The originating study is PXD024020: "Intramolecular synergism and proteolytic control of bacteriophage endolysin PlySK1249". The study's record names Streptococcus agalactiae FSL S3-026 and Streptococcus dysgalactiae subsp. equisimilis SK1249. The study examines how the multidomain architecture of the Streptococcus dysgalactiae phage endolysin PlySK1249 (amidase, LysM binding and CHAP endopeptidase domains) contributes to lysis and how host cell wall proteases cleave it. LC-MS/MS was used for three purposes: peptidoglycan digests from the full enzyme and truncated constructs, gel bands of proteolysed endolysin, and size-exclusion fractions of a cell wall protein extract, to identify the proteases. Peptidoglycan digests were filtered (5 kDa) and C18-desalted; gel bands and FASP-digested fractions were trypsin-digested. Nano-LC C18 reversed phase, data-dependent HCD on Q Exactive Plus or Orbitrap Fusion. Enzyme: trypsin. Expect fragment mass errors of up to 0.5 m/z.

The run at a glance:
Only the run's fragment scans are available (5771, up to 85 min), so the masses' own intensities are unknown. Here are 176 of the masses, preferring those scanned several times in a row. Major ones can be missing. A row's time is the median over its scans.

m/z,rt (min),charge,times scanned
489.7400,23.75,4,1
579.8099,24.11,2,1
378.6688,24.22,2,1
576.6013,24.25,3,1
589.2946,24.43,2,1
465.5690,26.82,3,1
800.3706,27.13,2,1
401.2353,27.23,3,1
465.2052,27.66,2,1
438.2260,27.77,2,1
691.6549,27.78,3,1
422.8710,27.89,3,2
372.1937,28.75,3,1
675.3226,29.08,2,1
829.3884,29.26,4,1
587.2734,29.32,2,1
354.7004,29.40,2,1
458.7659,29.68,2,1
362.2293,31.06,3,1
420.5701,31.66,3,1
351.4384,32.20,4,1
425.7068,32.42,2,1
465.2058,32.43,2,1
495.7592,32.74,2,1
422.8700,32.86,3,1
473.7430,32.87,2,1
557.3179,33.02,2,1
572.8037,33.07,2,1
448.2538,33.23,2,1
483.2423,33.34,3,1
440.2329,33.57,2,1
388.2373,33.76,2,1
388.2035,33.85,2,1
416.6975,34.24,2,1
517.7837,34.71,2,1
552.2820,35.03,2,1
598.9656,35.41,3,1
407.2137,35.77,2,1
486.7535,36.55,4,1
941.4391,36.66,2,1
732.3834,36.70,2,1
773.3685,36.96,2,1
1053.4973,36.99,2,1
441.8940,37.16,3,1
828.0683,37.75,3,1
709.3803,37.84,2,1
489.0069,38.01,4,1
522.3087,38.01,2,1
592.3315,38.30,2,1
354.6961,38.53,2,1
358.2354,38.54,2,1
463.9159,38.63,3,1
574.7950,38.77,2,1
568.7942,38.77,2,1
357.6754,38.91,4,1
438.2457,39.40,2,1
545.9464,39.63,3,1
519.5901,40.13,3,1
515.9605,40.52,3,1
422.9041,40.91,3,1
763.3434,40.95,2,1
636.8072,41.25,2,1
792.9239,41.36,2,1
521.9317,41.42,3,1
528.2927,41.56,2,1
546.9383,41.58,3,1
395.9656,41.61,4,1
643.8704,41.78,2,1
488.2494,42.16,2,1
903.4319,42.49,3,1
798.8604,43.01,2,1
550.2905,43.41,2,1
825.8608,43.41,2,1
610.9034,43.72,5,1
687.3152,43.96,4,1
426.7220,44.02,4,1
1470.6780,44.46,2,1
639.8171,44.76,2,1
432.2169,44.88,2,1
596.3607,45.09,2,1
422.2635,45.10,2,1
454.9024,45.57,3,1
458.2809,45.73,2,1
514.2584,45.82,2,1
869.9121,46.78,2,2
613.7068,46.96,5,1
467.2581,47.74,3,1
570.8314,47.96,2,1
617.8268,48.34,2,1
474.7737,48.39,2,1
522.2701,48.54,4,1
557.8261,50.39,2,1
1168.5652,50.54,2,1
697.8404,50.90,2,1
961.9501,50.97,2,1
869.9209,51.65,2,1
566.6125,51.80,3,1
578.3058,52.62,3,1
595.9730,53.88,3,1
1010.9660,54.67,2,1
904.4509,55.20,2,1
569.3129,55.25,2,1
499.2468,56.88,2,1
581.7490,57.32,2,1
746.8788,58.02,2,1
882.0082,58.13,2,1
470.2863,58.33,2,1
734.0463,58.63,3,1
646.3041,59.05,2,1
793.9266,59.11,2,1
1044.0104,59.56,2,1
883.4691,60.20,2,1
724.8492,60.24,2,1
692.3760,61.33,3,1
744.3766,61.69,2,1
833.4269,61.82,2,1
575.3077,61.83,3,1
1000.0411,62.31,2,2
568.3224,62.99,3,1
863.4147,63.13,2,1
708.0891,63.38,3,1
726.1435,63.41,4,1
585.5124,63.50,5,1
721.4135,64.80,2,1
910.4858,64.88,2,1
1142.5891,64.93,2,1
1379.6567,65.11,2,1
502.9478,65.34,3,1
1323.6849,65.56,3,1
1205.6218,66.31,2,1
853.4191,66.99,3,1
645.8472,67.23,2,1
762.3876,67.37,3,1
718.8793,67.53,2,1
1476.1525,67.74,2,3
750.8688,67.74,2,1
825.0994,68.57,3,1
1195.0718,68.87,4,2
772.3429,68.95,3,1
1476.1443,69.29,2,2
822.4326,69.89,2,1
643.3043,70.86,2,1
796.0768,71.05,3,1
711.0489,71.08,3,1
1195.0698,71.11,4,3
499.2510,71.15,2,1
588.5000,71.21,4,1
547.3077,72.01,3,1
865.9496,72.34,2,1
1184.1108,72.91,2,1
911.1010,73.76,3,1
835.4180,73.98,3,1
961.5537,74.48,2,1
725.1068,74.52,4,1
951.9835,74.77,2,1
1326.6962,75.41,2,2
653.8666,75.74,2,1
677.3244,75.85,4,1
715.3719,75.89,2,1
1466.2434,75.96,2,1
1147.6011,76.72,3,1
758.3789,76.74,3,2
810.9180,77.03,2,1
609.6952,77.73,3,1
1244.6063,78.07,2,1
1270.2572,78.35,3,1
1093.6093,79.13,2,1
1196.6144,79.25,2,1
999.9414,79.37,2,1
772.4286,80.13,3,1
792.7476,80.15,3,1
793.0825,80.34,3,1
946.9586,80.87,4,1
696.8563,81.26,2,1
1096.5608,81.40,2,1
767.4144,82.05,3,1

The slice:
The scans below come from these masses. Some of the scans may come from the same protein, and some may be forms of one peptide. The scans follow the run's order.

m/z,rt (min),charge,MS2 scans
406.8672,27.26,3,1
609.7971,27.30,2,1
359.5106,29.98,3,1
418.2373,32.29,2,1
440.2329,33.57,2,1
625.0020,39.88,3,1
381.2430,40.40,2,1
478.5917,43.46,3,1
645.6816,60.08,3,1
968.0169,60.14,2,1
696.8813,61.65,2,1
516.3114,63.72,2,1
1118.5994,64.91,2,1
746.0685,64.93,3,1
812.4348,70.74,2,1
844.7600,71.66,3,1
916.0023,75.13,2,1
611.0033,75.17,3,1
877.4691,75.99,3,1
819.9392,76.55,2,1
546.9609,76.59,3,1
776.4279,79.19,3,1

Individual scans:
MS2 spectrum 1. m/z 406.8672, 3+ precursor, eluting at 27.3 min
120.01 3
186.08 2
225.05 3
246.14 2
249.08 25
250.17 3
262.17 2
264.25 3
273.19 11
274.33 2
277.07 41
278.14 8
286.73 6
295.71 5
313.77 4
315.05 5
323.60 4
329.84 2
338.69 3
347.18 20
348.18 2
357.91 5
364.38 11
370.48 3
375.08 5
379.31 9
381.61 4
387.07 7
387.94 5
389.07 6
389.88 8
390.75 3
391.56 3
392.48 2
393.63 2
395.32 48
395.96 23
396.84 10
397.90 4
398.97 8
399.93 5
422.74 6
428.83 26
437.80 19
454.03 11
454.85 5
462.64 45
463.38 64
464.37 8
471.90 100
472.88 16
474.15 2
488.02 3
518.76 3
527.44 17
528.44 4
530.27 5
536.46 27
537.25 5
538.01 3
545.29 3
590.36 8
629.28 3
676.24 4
Matches:
1. FEQSHQSLSR - 0.99
From: Ribosome-recycling factor (frr, P66740)
Peak annotations: y2 (262.17), y5 (590.36), y6 2+ (364.38), y8 2+ (471.90), y9 2+ (536.46), b2 (277.07), b5 (629.28), b6 2+ (379.31), y7-H2O 2+ (398.97), y9-H2O 2+ (527.44), a2 (249.08)

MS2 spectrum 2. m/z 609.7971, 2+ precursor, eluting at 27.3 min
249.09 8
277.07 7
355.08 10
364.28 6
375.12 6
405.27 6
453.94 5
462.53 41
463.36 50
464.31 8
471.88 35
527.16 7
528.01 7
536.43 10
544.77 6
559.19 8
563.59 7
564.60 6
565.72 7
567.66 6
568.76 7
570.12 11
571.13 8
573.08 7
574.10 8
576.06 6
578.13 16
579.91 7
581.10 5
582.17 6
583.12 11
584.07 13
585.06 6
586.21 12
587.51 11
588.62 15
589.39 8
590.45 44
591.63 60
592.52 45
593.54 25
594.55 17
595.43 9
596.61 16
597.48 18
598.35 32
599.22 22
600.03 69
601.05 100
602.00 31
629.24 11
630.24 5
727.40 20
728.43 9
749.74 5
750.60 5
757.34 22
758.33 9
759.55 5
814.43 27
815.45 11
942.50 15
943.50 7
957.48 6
Same neutral mass as scan 1, in a different charge state and at about the same time. The peaks in common include scan 1's b2, b5, y5, y6 2+, y8 2+ and y9 2+.
Matches:
1. FEQSHQSLSR - 0.99
From: Ribosome-recycling factor (frr, P66740)
Peak annotations: y3 (375.12), y5 (590.45), y6 (727.40), y6 2+ (364.28), y7 (814.43), y8 (942.50), y8 2+ (471.88), y9 2+ (536.43), b2 (277.07), b3 (405.27), b5 (629.24), b6 (757.34), b8 (957.48), a2 (249.09), precursor-H2O 2+ (601.05), b5 isotope (630.24), y6 isotope (728.43), b6 isotope (758.33), y7 isotope (815.45), y8 isotope (943.50)

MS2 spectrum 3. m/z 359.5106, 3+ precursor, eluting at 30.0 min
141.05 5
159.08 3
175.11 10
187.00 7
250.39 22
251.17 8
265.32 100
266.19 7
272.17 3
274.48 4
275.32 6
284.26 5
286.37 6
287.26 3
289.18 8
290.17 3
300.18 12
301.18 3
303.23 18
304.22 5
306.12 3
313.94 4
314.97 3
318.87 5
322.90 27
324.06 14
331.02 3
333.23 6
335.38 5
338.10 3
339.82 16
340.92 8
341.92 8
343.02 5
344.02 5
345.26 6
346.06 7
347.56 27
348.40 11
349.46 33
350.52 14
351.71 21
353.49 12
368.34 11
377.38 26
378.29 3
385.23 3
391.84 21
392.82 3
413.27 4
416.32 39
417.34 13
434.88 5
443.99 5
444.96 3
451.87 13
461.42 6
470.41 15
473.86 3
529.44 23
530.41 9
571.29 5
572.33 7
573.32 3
Matches:
1. DQATMLNGAR - 0.35
From: Phosphoribosylaminoimidazole-succinocarboxamide synthase (purC, Q8E7X2), if the peptide is right
Peak annotations: y1 (175.11), y3 (303.23), b9 2+ (451.87), b5-H2O 2+ (265.32), b8 2+ or b4 (416.32)

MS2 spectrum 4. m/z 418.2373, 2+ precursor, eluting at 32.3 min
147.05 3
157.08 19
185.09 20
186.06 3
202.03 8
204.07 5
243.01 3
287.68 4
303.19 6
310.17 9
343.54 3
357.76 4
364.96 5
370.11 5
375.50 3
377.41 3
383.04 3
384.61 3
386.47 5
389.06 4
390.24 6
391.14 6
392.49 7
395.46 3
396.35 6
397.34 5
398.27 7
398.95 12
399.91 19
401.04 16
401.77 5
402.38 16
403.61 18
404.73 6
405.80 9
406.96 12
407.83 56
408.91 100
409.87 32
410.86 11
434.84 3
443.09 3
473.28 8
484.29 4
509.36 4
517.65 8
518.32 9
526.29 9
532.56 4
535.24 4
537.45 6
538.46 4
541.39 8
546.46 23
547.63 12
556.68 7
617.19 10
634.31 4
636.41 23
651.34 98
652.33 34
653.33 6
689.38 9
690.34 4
Matches:
1. AINQVYK - 0.99
From: Peptidylprolyl isomerase (NCTC9828_01252, A0AB74H4C2)
Peak annotations: y1 (147.05), y2 (310.17), y5 (651.34), b2 (185.09), b5 (526.29), b6 (689.38), y5-NH3 (634.31), b5-NH3 (509.36), a2 (157.08), precursor-H2O 2+ (408.91), y5 isotope (652.33), b6 isotope (690.34)

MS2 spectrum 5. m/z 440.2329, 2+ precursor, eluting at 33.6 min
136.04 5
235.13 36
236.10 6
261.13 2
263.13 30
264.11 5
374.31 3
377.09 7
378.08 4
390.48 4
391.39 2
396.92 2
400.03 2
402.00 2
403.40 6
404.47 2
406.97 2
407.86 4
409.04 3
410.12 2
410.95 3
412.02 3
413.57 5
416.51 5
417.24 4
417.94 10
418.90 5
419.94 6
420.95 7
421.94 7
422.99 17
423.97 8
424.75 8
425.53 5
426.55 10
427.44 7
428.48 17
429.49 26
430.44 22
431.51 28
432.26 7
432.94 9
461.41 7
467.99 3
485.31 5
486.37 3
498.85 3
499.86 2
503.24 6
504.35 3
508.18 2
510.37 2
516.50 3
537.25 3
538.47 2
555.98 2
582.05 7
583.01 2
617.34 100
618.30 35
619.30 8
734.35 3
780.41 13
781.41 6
Matches: no reliable match

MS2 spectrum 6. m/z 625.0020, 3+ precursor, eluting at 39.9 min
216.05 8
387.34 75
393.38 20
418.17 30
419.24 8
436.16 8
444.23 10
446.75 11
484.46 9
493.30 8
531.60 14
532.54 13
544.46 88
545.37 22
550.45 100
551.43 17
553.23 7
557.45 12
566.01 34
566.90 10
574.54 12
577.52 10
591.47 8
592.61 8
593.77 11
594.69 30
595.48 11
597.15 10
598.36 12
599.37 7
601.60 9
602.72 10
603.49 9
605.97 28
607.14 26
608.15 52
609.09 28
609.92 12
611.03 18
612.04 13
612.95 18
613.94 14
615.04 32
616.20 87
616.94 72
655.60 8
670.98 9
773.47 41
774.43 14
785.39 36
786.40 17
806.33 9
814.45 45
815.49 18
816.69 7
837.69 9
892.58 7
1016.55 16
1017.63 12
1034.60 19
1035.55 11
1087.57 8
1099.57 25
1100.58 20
Matches: no confident match

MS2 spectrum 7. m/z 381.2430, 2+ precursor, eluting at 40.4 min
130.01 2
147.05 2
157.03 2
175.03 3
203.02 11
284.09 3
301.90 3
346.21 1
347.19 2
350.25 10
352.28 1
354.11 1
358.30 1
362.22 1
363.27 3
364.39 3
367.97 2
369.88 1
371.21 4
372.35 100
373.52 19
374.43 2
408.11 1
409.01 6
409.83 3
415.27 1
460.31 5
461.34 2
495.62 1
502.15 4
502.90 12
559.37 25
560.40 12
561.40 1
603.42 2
Matches:
1. TTVISLK - 0.99
From: Replication initiator protein A (NCTC8184_00957, A0A0H1UK49)
Peak annotations: y3 (347.19), y4 (460.31), y5 (559.37), b2 (203.02), b5 (502.15), b3-H2O (284.09), a2 (175.03), precursor-H2O 2+ (372.35), y4 isotope (461.34), y5 isotope (560.40)

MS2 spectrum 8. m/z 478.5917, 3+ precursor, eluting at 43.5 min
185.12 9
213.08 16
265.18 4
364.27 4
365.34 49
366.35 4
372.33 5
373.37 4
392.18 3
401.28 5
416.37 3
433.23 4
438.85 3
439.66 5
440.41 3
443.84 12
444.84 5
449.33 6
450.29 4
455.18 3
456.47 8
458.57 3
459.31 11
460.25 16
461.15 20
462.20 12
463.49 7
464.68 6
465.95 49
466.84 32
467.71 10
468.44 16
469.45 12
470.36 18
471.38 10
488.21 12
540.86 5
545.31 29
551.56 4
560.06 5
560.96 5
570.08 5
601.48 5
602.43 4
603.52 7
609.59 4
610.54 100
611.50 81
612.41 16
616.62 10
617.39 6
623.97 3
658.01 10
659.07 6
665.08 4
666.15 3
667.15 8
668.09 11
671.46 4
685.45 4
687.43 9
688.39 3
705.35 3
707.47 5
Matches:
1. VNPSLFAMSNVRV - 0.95
From: Subtilisin-like serine protease (prtP_2, A0A8B4REN8)
Peak annotations: y6 (705.35), y11 2+ (610.54), y12 2+ (668.09), b7 2+ (365.34), y4-NH3 (470.36)

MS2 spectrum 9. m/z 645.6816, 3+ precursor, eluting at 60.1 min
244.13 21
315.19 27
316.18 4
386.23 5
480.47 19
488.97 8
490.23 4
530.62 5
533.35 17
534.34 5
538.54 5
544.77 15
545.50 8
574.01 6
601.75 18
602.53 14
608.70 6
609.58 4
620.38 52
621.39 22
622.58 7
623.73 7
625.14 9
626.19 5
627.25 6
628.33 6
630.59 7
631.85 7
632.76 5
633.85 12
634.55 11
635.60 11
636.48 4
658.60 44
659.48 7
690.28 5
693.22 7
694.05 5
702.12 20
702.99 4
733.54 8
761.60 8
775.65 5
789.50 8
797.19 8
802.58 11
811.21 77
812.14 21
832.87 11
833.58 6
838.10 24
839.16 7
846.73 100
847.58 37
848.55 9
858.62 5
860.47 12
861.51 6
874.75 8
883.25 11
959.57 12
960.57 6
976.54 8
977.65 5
Matches:
1. VAEDKFVAVENLSFAAPK - 0.99
From: Large ribosomal subunit protein uL4 (rplD, Q8E7T7)
Peak annotations: y2 (244.13), y3 (315.19), y4 (386.23), y5 (533.35), y6 (620.38), y7 (733.54), y9 (976.54), y9 2+ (488.97), y10 2+ (538.54), y11 2+ (574.01), y16 2+ (883.25), b6 (690.28), b7 (789.50), b8 (860.47), b9 (959.57), b9 2+ (480.47), b10 2+ (544.77), b11 2+ (601.75), b12 2+ (658.60), b13 2+ (702.12), b15 2+ (811.21), b16 2+ (846.73), y5 isotope (534.34), y6 isotope (621.39), b8 isotope (861.51), b9 isotope (960.57), y9 isotope (977.65)

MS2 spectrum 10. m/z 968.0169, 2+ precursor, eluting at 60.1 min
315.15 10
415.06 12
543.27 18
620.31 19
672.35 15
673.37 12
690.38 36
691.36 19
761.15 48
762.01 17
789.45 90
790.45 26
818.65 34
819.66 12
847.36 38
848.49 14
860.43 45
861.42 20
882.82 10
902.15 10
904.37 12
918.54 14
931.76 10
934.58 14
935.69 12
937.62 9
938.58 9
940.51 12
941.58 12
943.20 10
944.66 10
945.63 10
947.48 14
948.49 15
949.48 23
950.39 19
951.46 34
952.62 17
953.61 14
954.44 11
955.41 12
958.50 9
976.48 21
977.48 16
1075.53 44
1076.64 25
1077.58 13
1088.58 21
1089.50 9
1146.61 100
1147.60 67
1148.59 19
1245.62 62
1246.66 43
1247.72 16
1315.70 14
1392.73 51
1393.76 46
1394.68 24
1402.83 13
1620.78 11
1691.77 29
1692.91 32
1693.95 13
The same neutral mass as scan 9, at another charge and at about the same time. Shared peaks include that scan's b6, b7, b8, y3, y6 and y9.
Matches:
1. VAEDKFVAVENLSFAAPK - 0.99
From: Large ribosomal subunit protein uL4 (rplD, Q8E7T7)
Peak annotations: y3 (315.15), y6 (620.31), y8 (847.36), y9 (976.48), y10 (1075.53), y11 (1146.61), y12 (1245.62), y13 (1392.73), y14 2+ (761.15), y15 2+ (818.65), y17 2+ (918.54), b4 (415.06), b5 (543.27), b6 (690.38), b7 (789.45), b8 (860.43), b10 (1088.58), b12 (1315.70), b13 (1402.83), b15 (1620.78), b16 (1691.77), y9-H2O (958.50), b6-H2O (672.35), b9-H2O (941.58), b6 isotope (691.36), b7 isotope (790.45), y8 isotope (848.49), b8 isotope (861.42), y9 isotope (977.48), y10 isotope (1076.64), b10 isotope (1089.50), y11 isotope (1147.60), y12 isotope (1246.66), y13 isotope (1393.76), b16 isotope (1692.91)

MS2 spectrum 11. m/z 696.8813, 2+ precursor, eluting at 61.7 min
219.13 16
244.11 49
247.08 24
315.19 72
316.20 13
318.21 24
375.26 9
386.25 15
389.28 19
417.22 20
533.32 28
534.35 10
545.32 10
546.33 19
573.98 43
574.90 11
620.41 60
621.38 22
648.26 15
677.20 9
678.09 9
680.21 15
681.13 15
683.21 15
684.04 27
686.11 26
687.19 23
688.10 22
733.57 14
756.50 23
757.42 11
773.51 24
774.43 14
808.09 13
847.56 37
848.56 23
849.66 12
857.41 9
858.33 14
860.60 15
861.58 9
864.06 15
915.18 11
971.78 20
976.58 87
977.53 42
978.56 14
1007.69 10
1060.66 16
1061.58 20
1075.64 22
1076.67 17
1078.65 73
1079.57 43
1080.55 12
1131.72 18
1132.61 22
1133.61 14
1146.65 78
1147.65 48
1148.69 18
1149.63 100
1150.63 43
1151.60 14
Compared with scan 10, the neutral mass is about 542.27 Da lighter. The peaks in common include scan 10's y3, y6, y8, y9, y10 and y11. Moved by the same mass: that scan's b7 to 247.08 (b2 here), b8 to 318.21 (b3 here), b10 to 546.33 (b5 here), b12 to 773.51 (b7 here), b13 to 860.60 (b8 here).
Matches:
1. FVAVENLSFAAPK - 0.99
From: Large ribosomal subunit protein uL4 (rplD, Q8E7T7)
Peak annotations: y2 (244.11), y3 (315.19), y4 (386.25), y5 (533.32), y6 (620.41), y7 (733.57), y8 (847.56), y9 (976.58), y10 (1075.64), y11 (1146.65), y11 2+ (573.98), b2 (247.08), b3 (318.21), b4 (417.22), b5 (546.33), b7 (773.51), b8 (860.60), b9 (1007.69), b10 (1078.65), b11 (1149.63), b7-NH3 (756.50), b10-H2O (1060.66), b10-NH3 (1061.58), b11-NH3 (1132.61), a2 (219.13), a4 (389.28), y5 isotope (534.35), y6 isotope (621.38), b7-NH3 isotope (757.42), b7 isotope (774.43), y8 isotope (848.56), b8 isotope (861.58), y9 isotope (977.53), y10 isotope (1076.67), b10 isotope (1079.57), b11-NH3 isotope (1133.61), y11 isotope (1147.65), b11 isotope (1150.63)

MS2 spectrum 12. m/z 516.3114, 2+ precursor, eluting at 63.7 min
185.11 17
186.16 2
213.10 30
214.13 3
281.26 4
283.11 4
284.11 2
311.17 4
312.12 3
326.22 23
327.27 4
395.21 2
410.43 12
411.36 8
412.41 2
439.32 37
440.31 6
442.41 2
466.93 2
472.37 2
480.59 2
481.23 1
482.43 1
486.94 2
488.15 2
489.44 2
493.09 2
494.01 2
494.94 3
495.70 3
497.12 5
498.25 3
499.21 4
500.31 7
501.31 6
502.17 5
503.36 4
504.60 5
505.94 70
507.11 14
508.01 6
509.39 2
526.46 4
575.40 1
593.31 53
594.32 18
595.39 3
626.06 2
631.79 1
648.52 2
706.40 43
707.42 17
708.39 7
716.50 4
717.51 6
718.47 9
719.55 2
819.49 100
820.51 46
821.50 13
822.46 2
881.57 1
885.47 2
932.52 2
Matches:
1. VLLISPFDK - 0.99
From: Ribosome-recycling factor (frr, P66740)
Peak annotations: y5 (593.31), y6 (706.40), y7 (819.49), y7 2+ (410.43), y8 2+ (466.93), b2 (213.10), b3 (326.22), b4 (439.32), b5 (526.46), b8 (885.47), a2 (185.11), b4 isotope (440.31), y5 isotope (594.32), y6 isotope (707.42), y7 isotope (820.51)

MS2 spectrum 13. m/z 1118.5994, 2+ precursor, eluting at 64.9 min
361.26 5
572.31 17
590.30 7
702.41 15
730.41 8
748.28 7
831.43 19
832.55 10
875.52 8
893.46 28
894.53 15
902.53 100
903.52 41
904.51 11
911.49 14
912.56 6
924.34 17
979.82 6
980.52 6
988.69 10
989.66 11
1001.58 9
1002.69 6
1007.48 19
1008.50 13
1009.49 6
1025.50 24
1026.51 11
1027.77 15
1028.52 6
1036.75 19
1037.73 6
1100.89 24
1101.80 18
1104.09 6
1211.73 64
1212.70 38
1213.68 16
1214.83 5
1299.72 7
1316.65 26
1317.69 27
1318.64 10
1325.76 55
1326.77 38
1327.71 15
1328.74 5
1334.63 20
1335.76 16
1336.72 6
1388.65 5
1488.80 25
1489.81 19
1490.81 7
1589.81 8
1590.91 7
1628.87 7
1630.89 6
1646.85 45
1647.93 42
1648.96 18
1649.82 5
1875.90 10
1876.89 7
Matches:
1. FIETVGTYNPLVAENQVTIK - 0.99
From: Small ribosomal subunit protein bS16 (rpsP, P66442)
Peak annotations: y3 (361.26), y6 (702.41), y7 (831.43), y8 (902.53), y9 (1001.58), y11 (1211.73), y12 (1325.76), y13 (1488.80), y14 (1589.81), y15 (1646.85), y17 2+ (924.34), y18 2+ (988.69), b5 (590.30), b7 (748.28), b8 (911.49), b9 (1025.50), b12 (1334.63), b17 (1875.90), y15-H2O (1628.87), b5-H2O (572.31), b7-H2O (730.41), b8-H2O (893.46), b9-H2O (1007.48), b12-H2O (1316.65), b12-NH3 (1317.69), b13-NH3 (1388.65), b15-H2O (1630.89), y7 isotope (832.55), b8-H2O isotope (894.53), y8 isotope (903.52), b8 isotope (912.56), y9 isotope (1002.69), b9 isotope (1026.51), y11 isotope (1212.70), b12-NH3 isotope (1318.64), y12 isotope (1326.77), b12 isotope (1335.76), y13 isotope (1489.81), y14 isotope (1590.91), y15 isotope (1647.93), b17 isotope (1876.89)

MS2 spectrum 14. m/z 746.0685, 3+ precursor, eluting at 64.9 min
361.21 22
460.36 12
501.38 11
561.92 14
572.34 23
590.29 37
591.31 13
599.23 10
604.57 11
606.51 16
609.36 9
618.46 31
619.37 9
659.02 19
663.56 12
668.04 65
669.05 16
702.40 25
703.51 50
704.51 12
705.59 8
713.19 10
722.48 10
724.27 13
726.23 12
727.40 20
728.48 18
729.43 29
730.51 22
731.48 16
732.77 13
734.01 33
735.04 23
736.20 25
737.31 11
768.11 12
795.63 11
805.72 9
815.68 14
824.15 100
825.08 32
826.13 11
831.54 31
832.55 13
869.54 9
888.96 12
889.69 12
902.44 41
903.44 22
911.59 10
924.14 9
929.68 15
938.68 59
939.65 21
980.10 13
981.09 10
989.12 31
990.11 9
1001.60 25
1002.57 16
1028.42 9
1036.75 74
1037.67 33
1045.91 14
Same neutral mass as scan 13, in a different charge state and at about the same time. Recurring here: scan 13's b5, y3, y6, y7, y8, y9 and y17 2+.
Matches:
1. FIETVGTYNPLVAENQVTIK - 0.99
From: Small ribosomal subunit protein bS16 (rpsP, P66442)
Peak annotations: y3 (361.21), y4 (460.36), y6 (702.40), y7 (831.54), y8 (902.44), y9 (1001.60), y9 2+ (501.38), y11 2+ (606.51), y12 2+ (663.56), y14 2+ (795.63), y15 2+ (824.15), y17 2+ (924.14), b5 (590.29), b10 2+ (561.92), b11 2+ (618.46), b12 2+ (668.04), b13 2+ (703.51), b14 2+ (768.11), b16 2+ (888.96), b17 2+ (938.68), b18 2+ (989.12), b5 isotope (591.31), y7 isotope (832.55), y8 isotope (903.44), y9 isotope (1002.57)

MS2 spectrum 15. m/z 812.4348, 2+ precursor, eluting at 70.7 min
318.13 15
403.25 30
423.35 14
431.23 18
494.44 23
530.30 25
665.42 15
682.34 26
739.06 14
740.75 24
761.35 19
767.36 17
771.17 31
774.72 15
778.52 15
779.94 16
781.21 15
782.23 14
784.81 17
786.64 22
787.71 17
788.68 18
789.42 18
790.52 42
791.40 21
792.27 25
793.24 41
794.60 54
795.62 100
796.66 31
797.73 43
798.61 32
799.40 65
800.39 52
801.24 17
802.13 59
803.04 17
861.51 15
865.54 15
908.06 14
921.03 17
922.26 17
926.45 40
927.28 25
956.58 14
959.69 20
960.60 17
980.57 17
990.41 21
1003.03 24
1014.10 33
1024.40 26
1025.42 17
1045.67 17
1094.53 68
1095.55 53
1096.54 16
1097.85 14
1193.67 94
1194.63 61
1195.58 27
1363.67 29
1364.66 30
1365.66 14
Matches:
1. FLGIVNDEEIAYLK - 0.99
From: Phosphoribosylaminoimidazole-succinocarboxamide synthase (purC, Q8E7X2)
Peak annotations: y3 (423.35), y4 (494.44), y7 (865.54), y8 (980.57), y9 (1094.53), y10 (1193.67), y12 (1363.67), y12 2+ (682.34), y13 2+ (739.06), b3 (318.13), b4 (431.23), b5 (530.30), b12 (1364.66), a4 (403.25), y9 isotope (1095.55), y10 isotope (1194.63), b12 isotope (1365.66)

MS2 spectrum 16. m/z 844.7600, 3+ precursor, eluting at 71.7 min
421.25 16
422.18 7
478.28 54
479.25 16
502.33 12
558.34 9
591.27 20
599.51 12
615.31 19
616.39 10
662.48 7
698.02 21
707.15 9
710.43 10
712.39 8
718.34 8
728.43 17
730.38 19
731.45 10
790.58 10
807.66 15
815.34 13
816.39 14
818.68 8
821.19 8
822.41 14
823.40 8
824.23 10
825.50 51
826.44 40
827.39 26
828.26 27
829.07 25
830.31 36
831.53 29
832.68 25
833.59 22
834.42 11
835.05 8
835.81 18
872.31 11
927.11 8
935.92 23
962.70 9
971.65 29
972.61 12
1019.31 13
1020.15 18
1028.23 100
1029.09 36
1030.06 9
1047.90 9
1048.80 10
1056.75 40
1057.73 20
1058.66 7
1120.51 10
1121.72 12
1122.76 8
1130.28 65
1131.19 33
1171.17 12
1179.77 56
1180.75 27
Matches:
1. HGNFDFPVGQVTLNSEQALGFVR - 0.99
From: CpsIaA (cpsX, Q9R2N4)
Peak annotations: y3 (421.25), y4 (478.28), y5 (591.27), y6 (662.48), y7 (790.58), y10 (1120.51), b6 (718.34), b7 (815.34), b13 2+ (707.15), b15 2+ (807.66), b16 2+ (872.31), b17 2+ (935.92), b18 2+ (971.65), b19 2+ (1028.23), b20 2+ (1056.75), b21 2+ (1130.28), b22 2+ (1179.77), b13-H2O 2+ (698.02), b17-H2O 2+ (927.11), y4 isotope (479.25)

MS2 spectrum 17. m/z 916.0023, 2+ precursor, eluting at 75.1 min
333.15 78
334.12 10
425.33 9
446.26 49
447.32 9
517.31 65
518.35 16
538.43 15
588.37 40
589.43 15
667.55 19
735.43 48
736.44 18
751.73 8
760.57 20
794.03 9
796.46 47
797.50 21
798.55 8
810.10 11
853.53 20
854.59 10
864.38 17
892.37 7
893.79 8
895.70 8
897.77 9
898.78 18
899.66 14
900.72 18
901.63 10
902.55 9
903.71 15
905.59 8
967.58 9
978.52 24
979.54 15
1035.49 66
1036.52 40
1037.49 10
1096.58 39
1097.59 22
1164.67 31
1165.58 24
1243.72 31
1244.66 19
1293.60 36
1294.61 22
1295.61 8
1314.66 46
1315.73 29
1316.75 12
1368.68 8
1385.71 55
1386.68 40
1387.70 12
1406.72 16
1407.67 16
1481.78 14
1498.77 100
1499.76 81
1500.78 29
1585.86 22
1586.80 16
Matches:
1. VLVILEEGNEFAALSAR - 0.99
From: Large ribosomal subunit protein uL4 (rplD, Q8E7T7)
Peak annotations: y3 (333.15), y4 (446.26), y5 (517.31), y6 (588.37), y7 (735.43), y8 (864.38), y9 (978.52), y10 (1035.49), y11 (1164.67), y12 (1293.60), y13 (1406.72), y14 2+ (760.57), y15 2+ (810.10), b4 (425.33), b5 (538.43), b6 (667.55), b7 (796.46), b8 (853.53), b9 (967.58), b10 (1096.58), b11 (1243.72), b12 (1314.66), b13 (1385.71), b14 (1498.77), b15 (1585.86), b13-NH3 (1368.68), b14-NH3 (1481.78), y4 isotope (447.32), y5 isotope (518.35), y6 isotope (589.43), y7 isotope (736.44), b7 isotope (797.50), b8 isotope (854.59), y9 isotope (979.54), y10 isotope (1036.52), b10 isotope (1097.59), y11 isotope (1165.58), b11 isotope (1244.66), y12 isotope (1294.61), b12 isotope (1315.73), b13 isotope (1386.68), y13 isotope (1407.67), b14 isotope (1499.76), b15 isotope (1586.80)

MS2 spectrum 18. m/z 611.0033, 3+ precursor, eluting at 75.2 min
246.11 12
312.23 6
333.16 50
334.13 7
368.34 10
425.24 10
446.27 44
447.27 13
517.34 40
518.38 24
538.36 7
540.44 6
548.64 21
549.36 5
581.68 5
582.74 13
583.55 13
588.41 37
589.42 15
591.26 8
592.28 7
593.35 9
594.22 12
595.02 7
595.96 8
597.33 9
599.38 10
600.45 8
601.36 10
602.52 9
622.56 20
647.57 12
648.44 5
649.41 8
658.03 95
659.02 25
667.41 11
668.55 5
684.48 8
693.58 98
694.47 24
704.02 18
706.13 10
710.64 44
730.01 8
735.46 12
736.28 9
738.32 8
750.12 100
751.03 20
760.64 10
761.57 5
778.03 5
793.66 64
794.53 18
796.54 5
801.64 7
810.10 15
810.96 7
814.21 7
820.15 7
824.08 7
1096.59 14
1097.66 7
Same neutral mass as scan 17, at another charge and at about the same time. Shared peaks include that scan's b10, y3, y4, y5, y6, y7, y14 2+ and y15 2+.
Matches:
1. VLVILEEGNEFAALSAR - 0.99
From: Large ribosomal subunit protein uL4 (rplD, Q8E7T7)
Peak annotations: y2 (246.11), y3 (333.16), y4 (446.27), y5 (517.34), y6 (588.41), y7 (735.46), y7 2+ (368.34), y11 2+ (582.74), y12 2+ (647.57), y13 2+ (704.02), y14 2+ (760.64), y15 2+ (810.10), b3 (312.23), b4 (425.24), b5 (538.36), b6 (667.41), b7 (796.54), b10 (1096.59), b11 2+ (622.56), b12 2+ (658.03), b13 2+ (693.58), b14 2+ (750.12), b15 2+ (793.66), b13-H2O 2+ (684.48), b16-H2O 2+ (820.15), y4 isotope (447.27), y6 isotope (589.42), b6 isotope (668.55), b10 isotope (1097.66)

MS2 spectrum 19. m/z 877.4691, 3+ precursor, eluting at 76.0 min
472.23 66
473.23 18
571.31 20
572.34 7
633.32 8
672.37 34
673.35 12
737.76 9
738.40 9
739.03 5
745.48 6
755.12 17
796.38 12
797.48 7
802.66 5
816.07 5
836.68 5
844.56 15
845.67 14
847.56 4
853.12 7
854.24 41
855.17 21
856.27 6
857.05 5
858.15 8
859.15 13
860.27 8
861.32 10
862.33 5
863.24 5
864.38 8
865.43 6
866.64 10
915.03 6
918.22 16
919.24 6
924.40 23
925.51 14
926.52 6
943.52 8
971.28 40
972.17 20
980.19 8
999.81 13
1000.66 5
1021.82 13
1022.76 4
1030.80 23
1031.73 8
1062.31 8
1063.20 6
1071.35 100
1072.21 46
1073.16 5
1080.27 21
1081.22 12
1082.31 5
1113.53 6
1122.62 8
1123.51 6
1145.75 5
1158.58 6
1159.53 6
Matches:
1. IQVEYYGAPTPLNQLASITVPEAR - 0.99
From: Ribosome-recycling factor (frr, P66740)
Peak annotations: y4 (472.23), y5 (571.31), y6 (672.37), y9 (943.52), y14 2+ (755.12), y16 2+ (854.24), y18 2+ (918.22), y19 2+ (999.81), y21 2+ (1145.75), b5 (633.32), b6 (796.38), b8 (924.40), b10 (1122.62), b15 2+ (844.56), b18 2+ (980.19), b19 2+ (1030.80), b20 2+ (1080.27), b18-H2O 2+ (971.28), b20-H2O 2+ (1071.35), y4 isotope (473.23), y5 isotope (572.34), y6 isotope (673.35), b6 isotope (797.48), b10 isotope (1123.51)

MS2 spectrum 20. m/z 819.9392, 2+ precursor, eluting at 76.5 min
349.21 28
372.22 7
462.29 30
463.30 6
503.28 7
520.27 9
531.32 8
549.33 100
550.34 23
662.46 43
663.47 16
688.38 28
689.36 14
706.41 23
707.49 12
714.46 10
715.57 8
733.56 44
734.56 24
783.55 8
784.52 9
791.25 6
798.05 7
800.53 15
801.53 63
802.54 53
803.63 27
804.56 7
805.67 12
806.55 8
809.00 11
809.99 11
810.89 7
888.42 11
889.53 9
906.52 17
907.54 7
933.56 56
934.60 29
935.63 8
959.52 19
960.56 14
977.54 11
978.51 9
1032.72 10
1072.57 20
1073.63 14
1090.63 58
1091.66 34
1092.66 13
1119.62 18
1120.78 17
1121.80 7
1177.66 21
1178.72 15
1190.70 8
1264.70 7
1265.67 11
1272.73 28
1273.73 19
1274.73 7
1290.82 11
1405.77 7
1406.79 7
Matches:
1. TAEFASVLSALSIDSK - 0.99
From: Large ribosomal subunit protein uL4 (rplD, Q8E7T7)
Peak annotations: y3 (349.21), y4 (462.29), y5 (549.33), y6 (662.46), y7 (733.56), y9 (933.56), y10 (1032.72), y11 (1119.62), y12 (1190.70), b5 (520.27), b7 (706.41), b9 (906.52), b10 (977.54), b11 (1090.63), b12 (1177.66), b13 (1290.82), b14 (1405.77), y5-H2O (531.32), b5-NH3 (503.28), b7-H2O (688.38), b8-H2O (801.53), b9-H2O (888.42), b10-H2O (959.52), b11-H2O (1072.57), b13-H2O (1272.73), y4 isotope (463.30), y5 isotope (550.34), y6 isotope (663.47), b7-H2O isotope (689.36), b7 isotope (707.49), y7 isotope (734.56), b9 isotope (907.54), y9 isotope (934.60), b10-H2O isotope (960.56), b11-H2O isotope (1073.63), b11 isotope (1091.66), b12 isotope (1178.72), b13-H2O isotope (1273.73), b14 isotope (1406.79)

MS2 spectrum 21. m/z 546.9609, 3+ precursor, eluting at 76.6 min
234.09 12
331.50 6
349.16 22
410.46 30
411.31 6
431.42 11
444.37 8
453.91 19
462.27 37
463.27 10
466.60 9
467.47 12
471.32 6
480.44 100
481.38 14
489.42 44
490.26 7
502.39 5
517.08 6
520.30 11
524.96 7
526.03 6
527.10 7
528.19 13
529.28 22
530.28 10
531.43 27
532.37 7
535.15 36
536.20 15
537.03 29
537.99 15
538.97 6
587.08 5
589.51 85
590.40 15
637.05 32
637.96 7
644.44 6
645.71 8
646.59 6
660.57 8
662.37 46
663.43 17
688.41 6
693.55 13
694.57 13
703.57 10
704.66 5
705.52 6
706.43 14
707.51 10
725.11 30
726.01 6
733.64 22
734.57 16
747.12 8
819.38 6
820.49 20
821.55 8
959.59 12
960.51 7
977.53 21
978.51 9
The same neutral mass as scan 20, in a different charge state and at about the same time. Shared peaks include that scan's b5, b7, b10, y3, y4 and y6.
Matches:
1. TAEFASVLSALSIDSK - 0.99
From: Large ribosomal subunit protein uL4 (rplD, Q8E7T7)
Peak annotations: y2 (234.09), y3 (349.16), y4 (462.27), y6 (662.37), y8 (820.49), y9 2+ (467.47), y10 2+ (517.08), b5 (520.30), b7 (706.43), b8 (819.38), b8 2+ (410.46), b9 2+ (453.91), b10 (977.53), b10 2+ (489.42), b12 2+ (589.51), b14 2+ (703.57), b15 2+ (747.12), y6-H2O (644.44), y13-H2O 2+ (660.57), y14-H2O 2+ (725.11), b7-H2O (688.41), b10-H2O 2+ (480.44), b11-H2O 2+ (537.03), b13-H2O 2+ (637.05), y4 isotope (463.27), y6 isotope (663.43), y8 isotope (821.55), b10 isotope (978.51)

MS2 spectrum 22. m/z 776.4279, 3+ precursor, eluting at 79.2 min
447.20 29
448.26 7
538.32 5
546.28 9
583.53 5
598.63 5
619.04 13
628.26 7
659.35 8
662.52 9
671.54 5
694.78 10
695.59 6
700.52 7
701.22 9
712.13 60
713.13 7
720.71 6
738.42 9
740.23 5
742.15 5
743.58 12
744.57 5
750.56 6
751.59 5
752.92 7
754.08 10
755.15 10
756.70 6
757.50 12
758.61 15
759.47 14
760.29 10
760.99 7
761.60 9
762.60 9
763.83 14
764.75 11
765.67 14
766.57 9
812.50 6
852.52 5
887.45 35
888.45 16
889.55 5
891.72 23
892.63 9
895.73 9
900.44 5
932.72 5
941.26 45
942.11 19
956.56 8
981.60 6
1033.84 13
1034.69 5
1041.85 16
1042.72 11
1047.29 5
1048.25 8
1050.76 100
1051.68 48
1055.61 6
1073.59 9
Matches:
1. NLPNVTVATATTASVLDIVNADK - 0.90
From: Large ribosomal subunit protein uL4 (rplD, Q8E7T7)
Peak annotations: y4 (447.20), y5 (546.28), y6 (659.35), y8 (887.45), y10 (1073.59), y18 2+ (895.73), y21 2+ (1050.76), b5 (538.32), b7 (738.42), b10 (981.60), b14 2+ (671.54), b18 2+ (891.72), b19 2+ (941.26), b21 2+ (1033.84), y10-H2O (1055.61), b13-H2O 2+ (619.04), b14-H2O 2+ (662.52), b15-H2O 2+ (712.13), y4 isotope (448.26), y8 isotope (888.45)

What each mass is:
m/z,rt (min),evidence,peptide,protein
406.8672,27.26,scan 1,FEQSHQSLSR,frr
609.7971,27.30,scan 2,FEQSHQSLSR,frr
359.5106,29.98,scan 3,DQATMLNGAR (only a guess),"purC, if the peptide is right"
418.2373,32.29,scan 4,AINQVYK,Peptidylprolyl isomerase (A0AB74H4C2)
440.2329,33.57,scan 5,unassigned,-
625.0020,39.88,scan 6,unassigned,-
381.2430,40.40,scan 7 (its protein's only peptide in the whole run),TTVISLK,Replication initiator protein A (A0A0H1UK49) (rests on one peptide)
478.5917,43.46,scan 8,VNPSLFAMSNVRV,Subtilisin-like serine protease (A0A8B4REN8)
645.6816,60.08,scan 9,VAEDKFVAVENLSFAAPK,rplD
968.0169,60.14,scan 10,VAEDKFVAVENLSFAAPK,rplD
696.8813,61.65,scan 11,FVAVENLSFAAPK,rplD
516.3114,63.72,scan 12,VLLISPFDK,frr
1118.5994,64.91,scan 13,FIETVGTYNPLVAENQVTIK,rpsP
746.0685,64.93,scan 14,FIETVGTYNPLVAENQVTIK,rpsP
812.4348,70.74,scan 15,FLGIVNDEEIAYLK,purC
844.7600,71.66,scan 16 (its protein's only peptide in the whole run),HGNFDFPVGQVTLNSEQALGFVR,cpsX (rests on one peptide)
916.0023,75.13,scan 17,VLVILEEGNEFAALSAR,rplD
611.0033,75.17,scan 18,VLVILEEGNEFAALSAR,rplD
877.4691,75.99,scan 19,IQVEYYGAPTPLNQLASITVPEAR,frr
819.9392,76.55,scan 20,TAEFASVLSALSIDSK,rplD
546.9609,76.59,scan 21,TAEFASVLSALSIDSK,rplD
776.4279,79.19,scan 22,NLPNVTVATATTASVLDIVNADK,rplD

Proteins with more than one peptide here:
- Scans 1, 2, 12 and 19: 3 peptides of Ribosome-recycling factor (frr, P66740). These scans cover residues 13-22 and 40-72 of its 185 residues.
- Scans 9, 10, 11, 17, 18, 20, 21 and 22: 5 peptides of Large ribosomal subunit protein uL4 (rplD, Q8E7T7). These scans cover residues 118-191 of its 207 residues.